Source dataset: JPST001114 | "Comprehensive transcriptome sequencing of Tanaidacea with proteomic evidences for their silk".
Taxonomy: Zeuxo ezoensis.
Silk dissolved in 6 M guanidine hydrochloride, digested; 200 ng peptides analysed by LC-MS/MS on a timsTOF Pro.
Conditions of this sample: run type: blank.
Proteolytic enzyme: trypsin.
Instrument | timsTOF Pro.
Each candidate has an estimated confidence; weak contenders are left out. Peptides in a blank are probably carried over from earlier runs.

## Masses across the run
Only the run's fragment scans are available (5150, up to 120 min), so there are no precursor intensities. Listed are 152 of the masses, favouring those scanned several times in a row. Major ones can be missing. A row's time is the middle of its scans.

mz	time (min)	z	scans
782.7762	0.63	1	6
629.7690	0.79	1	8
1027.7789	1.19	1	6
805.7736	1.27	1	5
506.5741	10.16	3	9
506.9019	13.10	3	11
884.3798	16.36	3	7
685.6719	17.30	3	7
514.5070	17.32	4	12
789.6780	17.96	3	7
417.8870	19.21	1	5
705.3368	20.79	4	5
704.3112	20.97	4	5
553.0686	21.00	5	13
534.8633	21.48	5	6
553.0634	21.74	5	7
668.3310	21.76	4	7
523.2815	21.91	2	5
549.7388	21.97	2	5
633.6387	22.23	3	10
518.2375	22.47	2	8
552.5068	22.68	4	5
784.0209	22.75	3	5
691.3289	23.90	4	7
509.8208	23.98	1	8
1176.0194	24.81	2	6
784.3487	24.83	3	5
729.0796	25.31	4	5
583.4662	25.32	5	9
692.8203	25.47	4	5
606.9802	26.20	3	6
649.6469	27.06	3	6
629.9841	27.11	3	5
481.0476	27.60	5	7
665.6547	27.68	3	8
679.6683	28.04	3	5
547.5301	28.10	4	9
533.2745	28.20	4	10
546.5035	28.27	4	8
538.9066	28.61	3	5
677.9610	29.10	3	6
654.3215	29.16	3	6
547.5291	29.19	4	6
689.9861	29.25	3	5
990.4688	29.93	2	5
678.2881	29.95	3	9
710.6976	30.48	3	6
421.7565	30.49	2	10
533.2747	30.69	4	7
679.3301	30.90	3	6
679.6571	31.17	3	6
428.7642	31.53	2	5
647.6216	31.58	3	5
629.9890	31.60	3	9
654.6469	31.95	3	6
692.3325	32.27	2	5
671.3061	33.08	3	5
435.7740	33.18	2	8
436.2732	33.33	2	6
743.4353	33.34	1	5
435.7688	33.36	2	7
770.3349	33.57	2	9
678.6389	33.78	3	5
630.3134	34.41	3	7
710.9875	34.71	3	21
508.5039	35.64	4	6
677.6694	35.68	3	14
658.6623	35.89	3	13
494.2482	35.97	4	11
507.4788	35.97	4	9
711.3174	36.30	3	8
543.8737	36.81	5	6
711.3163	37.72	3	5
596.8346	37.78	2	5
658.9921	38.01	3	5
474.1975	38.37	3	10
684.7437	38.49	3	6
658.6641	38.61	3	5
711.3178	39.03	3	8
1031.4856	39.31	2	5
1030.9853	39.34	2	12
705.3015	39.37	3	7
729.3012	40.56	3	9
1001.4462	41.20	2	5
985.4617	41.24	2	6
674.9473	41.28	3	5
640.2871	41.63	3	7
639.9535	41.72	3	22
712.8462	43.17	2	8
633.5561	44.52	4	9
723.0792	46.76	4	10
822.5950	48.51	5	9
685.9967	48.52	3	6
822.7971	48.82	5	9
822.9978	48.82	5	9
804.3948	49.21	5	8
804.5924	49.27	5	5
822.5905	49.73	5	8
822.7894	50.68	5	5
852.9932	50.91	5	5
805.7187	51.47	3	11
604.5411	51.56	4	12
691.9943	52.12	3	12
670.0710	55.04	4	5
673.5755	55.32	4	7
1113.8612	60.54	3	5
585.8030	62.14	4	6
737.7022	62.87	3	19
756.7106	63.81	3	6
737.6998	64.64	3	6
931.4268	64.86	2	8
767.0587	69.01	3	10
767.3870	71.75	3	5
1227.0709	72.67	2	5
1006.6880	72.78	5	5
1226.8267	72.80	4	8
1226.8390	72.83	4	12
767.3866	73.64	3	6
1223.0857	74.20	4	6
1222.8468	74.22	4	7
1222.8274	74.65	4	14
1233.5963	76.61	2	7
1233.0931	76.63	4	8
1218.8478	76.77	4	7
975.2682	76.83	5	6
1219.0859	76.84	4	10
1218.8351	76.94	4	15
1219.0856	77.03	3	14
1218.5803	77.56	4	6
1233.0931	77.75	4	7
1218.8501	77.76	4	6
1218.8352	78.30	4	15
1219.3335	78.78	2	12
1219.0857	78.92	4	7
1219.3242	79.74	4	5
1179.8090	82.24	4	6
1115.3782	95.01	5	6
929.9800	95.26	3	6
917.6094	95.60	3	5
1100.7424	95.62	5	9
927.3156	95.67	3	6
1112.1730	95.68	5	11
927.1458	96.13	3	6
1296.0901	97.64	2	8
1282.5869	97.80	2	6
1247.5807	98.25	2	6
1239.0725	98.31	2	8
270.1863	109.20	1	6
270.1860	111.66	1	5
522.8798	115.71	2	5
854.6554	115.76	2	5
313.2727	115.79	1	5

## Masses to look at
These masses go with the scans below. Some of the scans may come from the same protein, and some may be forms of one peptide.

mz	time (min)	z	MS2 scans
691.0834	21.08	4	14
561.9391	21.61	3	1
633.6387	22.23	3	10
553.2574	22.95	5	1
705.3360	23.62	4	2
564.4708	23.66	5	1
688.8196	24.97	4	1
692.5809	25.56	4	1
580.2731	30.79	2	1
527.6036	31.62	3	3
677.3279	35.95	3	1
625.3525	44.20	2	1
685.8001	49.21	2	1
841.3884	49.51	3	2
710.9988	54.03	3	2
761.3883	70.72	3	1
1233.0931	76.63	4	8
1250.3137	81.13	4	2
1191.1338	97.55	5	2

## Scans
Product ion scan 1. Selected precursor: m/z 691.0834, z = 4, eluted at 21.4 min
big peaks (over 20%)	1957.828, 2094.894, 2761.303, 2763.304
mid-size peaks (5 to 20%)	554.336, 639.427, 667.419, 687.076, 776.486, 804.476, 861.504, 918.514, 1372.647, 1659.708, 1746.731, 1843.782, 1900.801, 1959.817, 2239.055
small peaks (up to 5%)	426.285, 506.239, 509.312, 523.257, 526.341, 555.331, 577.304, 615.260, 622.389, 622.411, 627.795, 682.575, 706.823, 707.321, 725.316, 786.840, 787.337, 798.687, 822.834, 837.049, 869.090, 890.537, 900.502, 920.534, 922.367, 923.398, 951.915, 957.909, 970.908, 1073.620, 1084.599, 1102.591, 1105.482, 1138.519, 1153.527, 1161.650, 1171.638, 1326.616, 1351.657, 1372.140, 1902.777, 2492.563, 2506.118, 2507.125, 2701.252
Top hit: RVLGQLHGGPSSC(cam)SATGTNRSDQYGR - high, 99%
Peaks accounted for: 2761.303 = p, 2094.894 = y20, 1957.828 = y19, 1843.782 = y17, 1900.801 = y18, 667.419 = b6, 804.476 = b7, 2239.055 = b22, 918.514 = b9, 1746.731 = y16, 1659.708 = y15, 554.336 = b5, 776.486 = a7, 639.427 = a6, 861.504 = b8, 523.257 = y4, 1153.527 = y10, 707.321 = y13++ iso1, 970.908 = y19-NH3++, 627.795 = y11++, 706.823 = y13++, 1102.591 = b11, 526.341 = a5, 725.316 = y6, 426.285 = b4, 1171.638 = b12-H2O, 786.840 = y14++, 2507.125 = y24 iso1, 615.260 = y17+++, 1084.599 = b11-H2O, 2506.118 = y24, 900.502 = b9-H2O, 506.239 = y4-NH3

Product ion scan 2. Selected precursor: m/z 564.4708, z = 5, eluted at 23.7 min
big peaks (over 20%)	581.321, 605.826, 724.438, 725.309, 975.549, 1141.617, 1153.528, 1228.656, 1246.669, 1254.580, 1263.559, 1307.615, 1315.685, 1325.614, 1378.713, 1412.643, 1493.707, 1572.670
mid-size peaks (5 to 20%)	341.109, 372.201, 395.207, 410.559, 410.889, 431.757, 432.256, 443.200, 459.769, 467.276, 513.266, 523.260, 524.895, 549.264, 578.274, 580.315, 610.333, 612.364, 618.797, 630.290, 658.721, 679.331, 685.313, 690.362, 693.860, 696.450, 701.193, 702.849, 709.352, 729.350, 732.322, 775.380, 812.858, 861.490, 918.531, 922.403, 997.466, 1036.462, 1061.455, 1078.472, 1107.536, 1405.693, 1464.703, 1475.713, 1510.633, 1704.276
Compared with scan 1, this peptide measures about 57.01 Da heavier. Shared peaks include scan 1's y4, y6 and y10. Moved by the same mass: that scan's b6 to 724.438, b7 to 861.490, b8 to 918.531, b9 to 975.549.
Top hit: (cam)-RVLGQLHGGPSSC(cam)SATGTNRSDQYGR - low, 60%
Peaks accounted for: 1325.614 = y12, 975.549 = b9, 1254.580 = y11, 1153.528 = y10, 1412.643 = y13, 1141.617 = b11-H2O, 1228.656 = b12-H2O, 1307.615 = y12-H2O, 724.438 = b6, 1246.669 = b12, 1493.707 = b14, 1572.670 = y14, 725.309 = y6, 618.797 = y11-H2O++, 1475.713 = b14-H2O, 523.260 = y4, 696.450 = a6, 395.207 = y3, 580.315 = b11++, 459.769 = b8++, 918.531 = b8, 922.403 = y17++, 861.490 = b7, 524.895 = y14+++

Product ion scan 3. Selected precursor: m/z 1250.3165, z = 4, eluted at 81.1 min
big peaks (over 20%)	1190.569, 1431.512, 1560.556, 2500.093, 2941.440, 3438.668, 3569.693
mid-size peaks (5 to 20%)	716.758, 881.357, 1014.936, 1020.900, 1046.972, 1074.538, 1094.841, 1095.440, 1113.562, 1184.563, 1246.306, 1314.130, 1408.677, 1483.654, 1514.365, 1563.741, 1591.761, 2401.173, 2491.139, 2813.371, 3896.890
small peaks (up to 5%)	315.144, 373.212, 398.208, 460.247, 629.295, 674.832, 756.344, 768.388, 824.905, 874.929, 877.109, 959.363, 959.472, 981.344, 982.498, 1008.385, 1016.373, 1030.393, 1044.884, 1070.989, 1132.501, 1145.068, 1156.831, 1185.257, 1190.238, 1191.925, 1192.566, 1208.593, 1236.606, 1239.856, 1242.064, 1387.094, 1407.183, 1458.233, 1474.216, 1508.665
Top hit: none found

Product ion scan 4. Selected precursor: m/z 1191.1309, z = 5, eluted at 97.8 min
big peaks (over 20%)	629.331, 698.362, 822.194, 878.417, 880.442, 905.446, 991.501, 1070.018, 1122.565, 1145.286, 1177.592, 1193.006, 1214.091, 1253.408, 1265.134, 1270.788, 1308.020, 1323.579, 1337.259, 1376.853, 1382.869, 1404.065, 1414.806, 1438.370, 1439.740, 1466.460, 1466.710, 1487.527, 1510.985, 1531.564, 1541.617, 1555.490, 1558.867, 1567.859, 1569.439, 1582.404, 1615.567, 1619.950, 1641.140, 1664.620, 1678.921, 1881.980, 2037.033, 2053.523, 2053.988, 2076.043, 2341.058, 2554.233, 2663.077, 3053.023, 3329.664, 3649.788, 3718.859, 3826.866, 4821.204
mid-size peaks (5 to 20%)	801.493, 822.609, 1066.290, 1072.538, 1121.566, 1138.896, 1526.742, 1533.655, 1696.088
Top hit: no reliable match

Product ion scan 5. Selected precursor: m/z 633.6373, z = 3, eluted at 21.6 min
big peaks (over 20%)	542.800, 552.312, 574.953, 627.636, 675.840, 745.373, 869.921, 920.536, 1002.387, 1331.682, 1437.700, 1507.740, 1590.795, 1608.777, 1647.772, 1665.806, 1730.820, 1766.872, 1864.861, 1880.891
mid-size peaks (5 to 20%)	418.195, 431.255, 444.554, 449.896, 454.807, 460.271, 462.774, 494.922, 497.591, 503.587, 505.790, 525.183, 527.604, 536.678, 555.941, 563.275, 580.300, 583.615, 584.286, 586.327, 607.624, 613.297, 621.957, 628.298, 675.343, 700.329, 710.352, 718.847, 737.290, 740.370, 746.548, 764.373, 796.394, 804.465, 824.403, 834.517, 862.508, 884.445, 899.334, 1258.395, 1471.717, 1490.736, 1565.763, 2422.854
Top hit: unidentified

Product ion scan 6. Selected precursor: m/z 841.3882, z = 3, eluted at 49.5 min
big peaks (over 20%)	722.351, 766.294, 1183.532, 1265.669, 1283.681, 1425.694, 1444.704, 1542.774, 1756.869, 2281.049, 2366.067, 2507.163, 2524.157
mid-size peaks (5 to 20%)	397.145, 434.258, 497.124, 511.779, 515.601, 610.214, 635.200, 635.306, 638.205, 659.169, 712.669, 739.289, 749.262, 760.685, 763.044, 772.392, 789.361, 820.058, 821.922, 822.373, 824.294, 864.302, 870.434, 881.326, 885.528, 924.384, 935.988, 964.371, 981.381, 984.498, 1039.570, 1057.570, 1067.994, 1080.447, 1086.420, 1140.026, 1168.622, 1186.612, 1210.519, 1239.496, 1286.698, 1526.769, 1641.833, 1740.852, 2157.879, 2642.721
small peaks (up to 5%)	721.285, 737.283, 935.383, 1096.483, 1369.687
Top hit: GVSGSC(triox)NIDVVC(cam)PEGDGRRDIIR - fairly high, 85%
Peaks accounted for: 1283.681 = y11, 1756.869 = y15, 1265.669 = y11-H2O, 722.351 = y12++, 1542.774 = y13, 1425.694 = y12-H2O, 1183.532 = y21++, 2366.067 = y21, 766.294 = b8, 1641.833 = y14, 1239.496 = b12, 1186.612 = y10, 1057.570 = y9, 885.528 = y7, 881.326 = b9, 870.434 = y15-NH3++, 864.302 = b9-NH3, 1168.622 = y10-H2O, 789.361 = y21+++, 635.200 = b7-H2O, 434.258 = y7-H2O++, 1140.026 = y20++, 1039.570 = y9-H2O, 749.262 = b8-NH3, 1067.994 = y18++

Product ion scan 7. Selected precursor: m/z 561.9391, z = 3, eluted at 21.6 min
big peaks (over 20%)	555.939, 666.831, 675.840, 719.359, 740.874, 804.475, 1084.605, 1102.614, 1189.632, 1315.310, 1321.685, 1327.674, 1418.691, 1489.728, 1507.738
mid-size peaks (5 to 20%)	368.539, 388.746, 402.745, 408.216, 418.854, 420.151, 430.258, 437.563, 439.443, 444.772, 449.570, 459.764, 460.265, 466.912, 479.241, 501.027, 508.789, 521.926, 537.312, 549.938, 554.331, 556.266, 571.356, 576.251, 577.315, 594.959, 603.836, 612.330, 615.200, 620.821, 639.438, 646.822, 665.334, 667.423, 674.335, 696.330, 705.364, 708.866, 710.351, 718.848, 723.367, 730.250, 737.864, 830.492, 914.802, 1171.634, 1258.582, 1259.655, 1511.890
Compared with scan 1, this peptide measures about 1077.51 Da lighter. The peaks in common include scan 1's b5, b6, b7 and b11.
Top hit: RVLGQLHGGPSSC(cam)SATG - high, 98%
Peaks accounted for: 1507.738 = b15, 1489.728 = b15-H2O, 1418.691 = b14-H2O, 555.939 = p-H2O+++, 804.475 = b7, 1189.632 = b12, 1084.605 = b11-H2O, 1102.614 = b11, 666.831 = b13-NH3++, 1171.634 = b12-H2O, 667.423 = b6, 718.848 = b14++, 710.351 = b14-NH3++, 537.312 = b5-NH3, 554.331 = b5, 556.266 = p-NH3+++, 459.764 = b9++, 402.745 = b7++, 420.151 = C(cam)SAT internal

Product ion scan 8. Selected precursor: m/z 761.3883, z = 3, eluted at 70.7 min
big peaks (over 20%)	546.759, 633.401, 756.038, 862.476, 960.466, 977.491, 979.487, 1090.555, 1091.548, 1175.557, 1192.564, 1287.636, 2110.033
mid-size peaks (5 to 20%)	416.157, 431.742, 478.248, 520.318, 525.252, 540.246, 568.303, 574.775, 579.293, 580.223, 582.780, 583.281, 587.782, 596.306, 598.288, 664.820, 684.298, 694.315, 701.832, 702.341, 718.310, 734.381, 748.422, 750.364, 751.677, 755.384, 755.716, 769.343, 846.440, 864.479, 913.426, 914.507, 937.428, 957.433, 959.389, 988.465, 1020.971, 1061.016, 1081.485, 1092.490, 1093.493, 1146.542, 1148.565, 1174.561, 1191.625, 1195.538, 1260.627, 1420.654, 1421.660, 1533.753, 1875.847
Top hit: unassigned

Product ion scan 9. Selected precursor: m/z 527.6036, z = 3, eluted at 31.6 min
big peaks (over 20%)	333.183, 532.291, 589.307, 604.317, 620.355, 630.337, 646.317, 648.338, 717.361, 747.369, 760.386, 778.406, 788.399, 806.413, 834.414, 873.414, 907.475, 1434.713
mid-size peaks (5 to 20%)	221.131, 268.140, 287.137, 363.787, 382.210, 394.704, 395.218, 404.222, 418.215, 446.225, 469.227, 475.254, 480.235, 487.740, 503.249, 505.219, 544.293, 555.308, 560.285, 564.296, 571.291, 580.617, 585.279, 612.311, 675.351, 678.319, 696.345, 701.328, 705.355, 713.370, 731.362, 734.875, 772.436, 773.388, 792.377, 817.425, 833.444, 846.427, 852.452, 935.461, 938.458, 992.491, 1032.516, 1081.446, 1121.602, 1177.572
Top hit: GRVFTSWTGGGAAASR - high, 99%
Peaks accounted for: 646.317 = y8, 747.369 = y9, 648.338 = b6, 834.414 = b7, 589.307 = y7, 907.475 = a8, 532.291 = y6, 333.183 = y3, 630.337 = b6-H2O, 404.222 = y4, 935.461 = b8, 992.491 = b9, 544.293 = b5-NH3, 487.740 = b9-H2O++, 475.254 = y5, 571.291 = y7-H2O, 1177.572 = b12

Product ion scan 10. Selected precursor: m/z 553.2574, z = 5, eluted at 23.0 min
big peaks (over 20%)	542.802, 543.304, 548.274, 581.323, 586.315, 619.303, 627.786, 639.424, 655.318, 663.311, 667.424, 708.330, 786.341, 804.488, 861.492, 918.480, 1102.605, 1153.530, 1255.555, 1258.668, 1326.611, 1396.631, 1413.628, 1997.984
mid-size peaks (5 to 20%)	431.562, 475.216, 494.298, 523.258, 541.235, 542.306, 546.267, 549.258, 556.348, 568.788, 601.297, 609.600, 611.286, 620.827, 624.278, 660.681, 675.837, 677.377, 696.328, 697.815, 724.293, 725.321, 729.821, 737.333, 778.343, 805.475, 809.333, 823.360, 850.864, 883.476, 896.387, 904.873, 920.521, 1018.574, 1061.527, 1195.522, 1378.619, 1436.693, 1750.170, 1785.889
Top hit: RVLGQLHGGPSSC(cam)SATGTNRSDQYGR with an M+1 precursor - medium, 75%
Peaks accounted for: 1153.530 = y10, 543.304 = b11-NH3++, 627.786 = y11++, 861.492 = b8, 804.488 = b7, 1102.605 = b11, 639.424 = a6, 663.311 = y12++, 542.802 = b11-H2O++, 667.424 = b6, 586.315 = b12-H2O++, 725.321 = y6, 523.258 = y4, 778.343 = y14-NH3++, 697.815 = y13-H2O++, 1436.693 = b14

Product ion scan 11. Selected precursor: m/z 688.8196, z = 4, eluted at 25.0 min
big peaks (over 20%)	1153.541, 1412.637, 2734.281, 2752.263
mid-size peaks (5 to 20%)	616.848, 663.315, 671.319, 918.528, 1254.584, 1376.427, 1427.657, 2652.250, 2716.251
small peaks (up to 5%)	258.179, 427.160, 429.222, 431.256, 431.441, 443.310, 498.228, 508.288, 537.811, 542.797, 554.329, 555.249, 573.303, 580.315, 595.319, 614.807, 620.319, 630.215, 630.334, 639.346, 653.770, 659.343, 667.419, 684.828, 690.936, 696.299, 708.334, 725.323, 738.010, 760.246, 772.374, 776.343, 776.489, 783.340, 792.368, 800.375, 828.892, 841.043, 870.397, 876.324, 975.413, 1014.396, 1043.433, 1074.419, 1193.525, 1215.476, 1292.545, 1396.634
Against scan 1, the neutral mass is about 9.06 Da lighter. The peaks in common include scan 1's b6, b9, y6 and y10.
Top hit: RVLGQLHGGPSSC(triox)SATGTNRSDQYGR - fairly high, 85%
Peaks accounted for: 2752.263 = p, 1412.637 = y13, 1153.541 = y10, 663.315 = y12++, 1427.657 = b14, 1254.584 = y11, 918.528 = b9, 595.319 = b12++, 667.419 = b6, 841.043 = b24+++, 508.288 = b10++, 498.228 = y8++, 725.323 = y6, 431.256 = b8++, 870.397 = b18-H2O++, 542.797 = b11-H2O++, 1043.433 = y20++, 800.375 = b16++, 776.343 = y22+++, 828.892 = b17++, 429.222 = GTNR internal

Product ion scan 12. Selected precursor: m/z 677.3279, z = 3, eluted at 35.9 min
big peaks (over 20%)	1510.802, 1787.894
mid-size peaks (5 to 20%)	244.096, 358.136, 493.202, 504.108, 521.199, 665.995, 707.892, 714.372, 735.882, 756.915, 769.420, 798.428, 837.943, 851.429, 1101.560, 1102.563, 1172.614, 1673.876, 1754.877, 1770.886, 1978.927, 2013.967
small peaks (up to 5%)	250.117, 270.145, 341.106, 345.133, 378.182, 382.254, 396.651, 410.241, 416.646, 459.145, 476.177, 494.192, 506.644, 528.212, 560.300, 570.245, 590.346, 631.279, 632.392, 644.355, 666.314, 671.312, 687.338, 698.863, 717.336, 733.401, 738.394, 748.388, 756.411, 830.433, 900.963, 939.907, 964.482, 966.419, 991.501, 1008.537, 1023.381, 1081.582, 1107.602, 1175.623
Top hit: no peptide assigned

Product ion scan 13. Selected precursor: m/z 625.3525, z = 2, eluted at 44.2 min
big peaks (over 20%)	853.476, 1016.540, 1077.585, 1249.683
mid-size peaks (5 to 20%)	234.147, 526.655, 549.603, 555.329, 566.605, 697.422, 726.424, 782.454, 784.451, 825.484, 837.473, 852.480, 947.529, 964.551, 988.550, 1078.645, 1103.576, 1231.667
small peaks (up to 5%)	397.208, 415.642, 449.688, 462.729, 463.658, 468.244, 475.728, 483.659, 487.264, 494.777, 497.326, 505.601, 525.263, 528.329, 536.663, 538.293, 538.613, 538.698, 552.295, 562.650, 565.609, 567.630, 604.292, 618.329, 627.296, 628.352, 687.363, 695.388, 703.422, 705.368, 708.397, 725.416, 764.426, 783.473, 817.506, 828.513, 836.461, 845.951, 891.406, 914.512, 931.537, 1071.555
Top hit: (cam)-DIIRAVGAYSK - medium, 65%; else D(cam)IIRAVGAYSK - very low, 5%
Fragments explained for the leading candidate: 1249.683 = p, 853.476 = b8, 1016.540 = b9, 988.550 = a9, 1103.576 = b10, 782.454 = b7, 947.529 = y9-NH3, 964.551 = y9, 234.147 = y2, 555.329 = b4, 397.208 = y3, 725.416 = b6, 552.295 = b10++, 525.263 = y5, 836.461 = b8-NH3, 708.397 = b6-NH3, 538.293 = b4-NH3, 468.244 = y4

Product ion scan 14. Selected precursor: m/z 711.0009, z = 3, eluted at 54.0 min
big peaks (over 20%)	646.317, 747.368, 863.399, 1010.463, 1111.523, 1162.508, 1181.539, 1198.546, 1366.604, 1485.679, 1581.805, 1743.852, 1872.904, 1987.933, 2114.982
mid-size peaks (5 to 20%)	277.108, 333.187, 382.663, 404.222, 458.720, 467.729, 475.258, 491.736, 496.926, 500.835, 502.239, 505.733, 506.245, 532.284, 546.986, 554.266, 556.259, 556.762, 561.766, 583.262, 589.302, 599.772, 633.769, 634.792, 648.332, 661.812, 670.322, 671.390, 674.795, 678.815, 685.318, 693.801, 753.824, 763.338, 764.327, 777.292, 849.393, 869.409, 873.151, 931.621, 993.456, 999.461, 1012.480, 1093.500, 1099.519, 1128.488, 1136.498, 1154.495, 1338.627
Top hit: (cam)-SDQYGRVFTSWTGGGAAASR - low, 45%; else SD(cam)QYGRVFTSWTGGGAAASR - very low, 10%
Fragments explained for the leading candidate: 646.317 = y8, 747.368 = y9, 1181.539 = b10-NH3, 1485.679 = b12, 1743.852 = y17, 1111.523 = b9, 1010.463 = b8, 1198.546 = b10, 1366.604 = b11-H2O, 863.399 = b7, 763.338 = b13-NH3++, 1093.500 = b9-H2O, 532.284 = y6, 404.222 = y4, 634.792 = y13++, 475.258 = y5, 502.239 = y11-NH3++, 993.456 = b8-NH3, 589.302 = y7, 458.720 = y10-NH3++, 505.733 = b8++, 764.327 = b6, 333.187 = y3, 556.259 = b9++, 382.663 = b6++, 599.772 = b10++

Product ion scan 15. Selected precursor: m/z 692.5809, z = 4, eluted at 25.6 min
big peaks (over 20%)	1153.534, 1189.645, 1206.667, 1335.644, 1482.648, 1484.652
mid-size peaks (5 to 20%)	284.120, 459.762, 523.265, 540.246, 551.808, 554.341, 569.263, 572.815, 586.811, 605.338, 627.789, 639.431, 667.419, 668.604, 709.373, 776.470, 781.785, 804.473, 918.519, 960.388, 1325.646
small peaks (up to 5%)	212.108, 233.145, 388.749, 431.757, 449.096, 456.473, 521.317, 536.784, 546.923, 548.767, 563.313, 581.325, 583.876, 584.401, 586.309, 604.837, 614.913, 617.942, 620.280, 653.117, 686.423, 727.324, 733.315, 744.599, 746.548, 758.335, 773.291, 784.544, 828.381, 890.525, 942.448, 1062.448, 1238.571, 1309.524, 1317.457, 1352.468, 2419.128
Compared with scan 7, the neutral mass is about 1083.50 Da heavier. The peaks in common include that scan's b5, b6, b7, b9++ and b12.
Top hit: RVLGQLHGGPSSC(cam)SATGADRSDYYGR - low, 60%
Peaks accounted for: 1189.645 = b12, 804.473 = b7, 667.419 = b6, 459.762 = b9++, 551.808 = b11++, 918.519 = b9, 586.811 = b12-NH3++, 554.341 = b5, 586.309 = b12-H2O++, 890.525 = a9

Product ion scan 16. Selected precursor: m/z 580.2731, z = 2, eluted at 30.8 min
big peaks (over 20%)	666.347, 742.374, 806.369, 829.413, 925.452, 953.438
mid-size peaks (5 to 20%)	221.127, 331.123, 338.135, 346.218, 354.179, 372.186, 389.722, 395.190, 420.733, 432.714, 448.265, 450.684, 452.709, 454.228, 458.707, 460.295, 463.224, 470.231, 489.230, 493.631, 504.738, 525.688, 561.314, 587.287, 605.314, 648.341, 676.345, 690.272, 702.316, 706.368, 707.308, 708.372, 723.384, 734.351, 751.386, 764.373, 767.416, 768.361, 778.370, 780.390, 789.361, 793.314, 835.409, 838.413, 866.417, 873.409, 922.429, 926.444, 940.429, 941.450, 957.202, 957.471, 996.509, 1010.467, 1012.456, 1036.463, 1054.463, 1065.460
Top hit: SDQYGRVFTS - high, 99%
Peaks accounted for: 829.413 = y7, 953.438 = b8, 666.347 = y6, 806.369 = b7, 470.231 = y8-H2O++, 940.429 = y8-NH3, 1036.463 = b9-H2O, 648.341 = y6-H2O, 957.471 = y8, 707.308 = b6, 331.123 = b3, 789.361 = b7-NH3, 690.272 = b6-NH3

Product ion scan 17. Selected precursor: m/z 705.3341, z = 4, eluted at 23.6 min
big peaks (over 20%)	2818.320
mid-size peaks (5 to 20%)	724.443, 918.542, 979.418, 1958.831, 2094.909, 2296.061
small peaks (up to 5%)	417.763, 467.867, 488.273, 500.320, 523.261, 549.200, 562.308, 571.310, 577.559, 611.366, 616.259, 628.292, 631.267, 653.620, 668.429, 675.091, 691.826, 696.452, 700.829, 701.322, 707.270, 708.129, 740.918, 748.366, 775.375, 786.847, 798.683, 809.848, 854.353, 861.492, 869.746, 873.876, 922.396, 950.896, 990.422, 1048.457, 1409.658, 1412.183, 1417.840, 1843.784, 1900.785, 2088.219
Top hit: (cam)-RVLGQLHGGPSSC(cam)SATGTNRSDQYGR - very low, 30%
Peaks accounted for: 2818.320 = p, 2094.909 = y20, 2296.061 = b22, 979.418 = y19++, 724.443 = b6, 918.542 = b8, 1900.785 = y18, 1409.658 = p++, 1843.784 = y17, 696.452 = a6, 922.396 = y17++, 786.847 = y14++, 611.366 = b5, 873.876 = y16++, 523.261 = y4, 488.273 = b9++, 571.310 = b11-H2O++, 700.829 = p-H2O++++, 950.896 = y18++, 861.492 = b7

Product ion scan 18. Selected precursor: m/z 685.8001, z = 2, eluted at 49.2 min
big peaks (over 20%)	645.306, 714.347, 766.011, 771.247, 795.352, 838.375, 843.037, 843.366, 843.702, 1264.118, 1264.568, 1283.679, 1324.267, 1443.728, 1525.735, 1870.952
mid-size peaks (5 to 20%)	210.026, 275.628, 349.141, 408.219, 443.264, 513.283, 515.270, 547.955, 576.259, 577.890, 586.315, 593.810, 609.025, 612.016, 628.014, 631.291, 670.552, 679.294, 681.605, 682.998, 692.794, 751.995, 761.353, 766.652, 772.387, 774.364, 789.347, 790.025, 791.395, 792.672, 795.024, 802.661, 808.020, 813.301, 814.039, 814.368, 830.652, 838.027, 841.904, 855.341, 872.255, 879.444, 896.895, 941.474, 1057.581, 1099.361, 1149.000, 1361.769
Top hit: no peptide assigned

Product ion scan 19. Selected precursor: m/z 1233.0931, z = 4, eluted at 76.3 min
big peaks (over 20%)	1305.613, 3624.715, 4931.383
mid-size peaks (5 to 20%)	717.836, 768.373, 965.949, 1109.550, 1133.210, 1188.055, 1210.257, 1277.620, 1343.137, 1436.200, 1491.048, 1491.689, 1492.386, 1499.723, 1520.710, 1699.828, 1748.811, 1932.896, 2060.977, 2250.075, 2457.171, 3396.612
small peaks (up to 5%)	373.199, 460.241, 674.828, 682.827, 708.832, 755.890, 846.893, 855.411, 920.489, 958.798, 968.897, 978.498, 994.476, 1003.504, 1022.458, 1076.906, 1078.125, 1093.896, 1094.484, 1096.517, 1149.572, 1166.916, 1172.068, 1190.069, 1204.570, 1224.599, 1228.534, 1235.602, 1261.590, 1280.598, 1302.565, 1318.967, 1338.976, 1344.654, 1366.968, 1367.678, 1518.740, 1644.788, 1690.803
Top hit: unidentified

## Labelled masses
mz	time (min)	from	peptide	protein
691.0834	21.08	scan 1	RVLGQLHGGPSSC(cam)SATGTNRSDQYGR	Protease 1 (P15636) of Achromobacter lyticus, a contaminant
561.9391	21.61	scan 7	RVLGQLHGGPSSC(cam)SATG	Protease 1 (P15636) of Achromobacter lyticus, a contaminant
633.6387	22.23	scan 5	unassigned	-
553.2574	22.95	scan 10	RVLGQLHGGPSSC(cam)SATGTNRSDQYGR with an M+1 precursor (uncertain)	Protease 1 (P15636) of Achromobacter lyticus, a contaminant, if the peptide is right
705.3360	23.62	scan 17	(cam)-RVLGQLHGGPSSC(cam)SATGTNRSDQYGR (only a guess)	Protease 1 (P15636) of Achromobacter lyticus, a contaminant, if the peptide is right
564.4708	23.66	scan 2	(cam)-RVLGQLHGGPSSC(cam)SATGTNRSDQYGR (uncertain)	Protease 1 (P15636) of Achromobacter lyticus, a contaminant, if the peptide is right
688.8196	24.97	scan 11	RVLGQLHGGPSSC(triox)SATGTNRSDQYGR	Protease 1 (P15636) of Achromobacter lyticus, a contaminant
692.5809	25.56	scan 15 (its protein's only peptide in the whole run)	RVLGQLHGGPSSC(cam)SATGADRSDYYGR (uncertain)	Lysyl endopeptidase (Q7M135) of Lysobacter enzymogenes, a contaminant, if the peptide is right (rests on one peptide)
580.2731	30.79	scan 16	SDQYGRVFTS	Protease 1 (P15636) of Achromobacter lyticus, a contaminant
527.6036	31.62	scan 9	GRVFTSWTGGGAAASR	Protease 1 (P15636) of Achromobacter lyticus, a contaminant
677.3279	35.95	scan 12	unassigned	-
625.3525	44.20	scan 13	(cam)-DIIRAVGAYSK (uncertain)	Protease 1 (P15636) of Achromobacter lyticus, a contaminant, if the peptide is right
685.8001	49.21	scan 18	unassigned	-
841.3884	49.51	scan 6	GVSGSC(triox)NIDVVC(cam)PEGDGRRDIIR	Protease 1 (P15636) of Achromobacter lyticus, a contaminant
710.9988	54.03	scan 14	(cam)-SDQYGRVFTSWTGGGAAASR (only a guess)	Protease 1 (P15636) of Achromobacter lyticus, a contaminant, if the peptide is right
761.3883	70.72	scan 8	unassigned	-
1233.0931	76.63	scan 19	unassigned	-
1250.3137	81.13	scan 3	unassigned	-
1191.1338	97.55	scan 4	unassigned	-

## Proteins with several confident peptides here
- Scans 1, 6, 7, 9, 11 and 16: 5 peptides of Protease 1 (P15636, Achromobacter lyticus), a common contaminant. These scans cover residues 206-228 and 409-448 of its 653 residues. Scans 2, 10, 13, 14 and 17 may belong here too.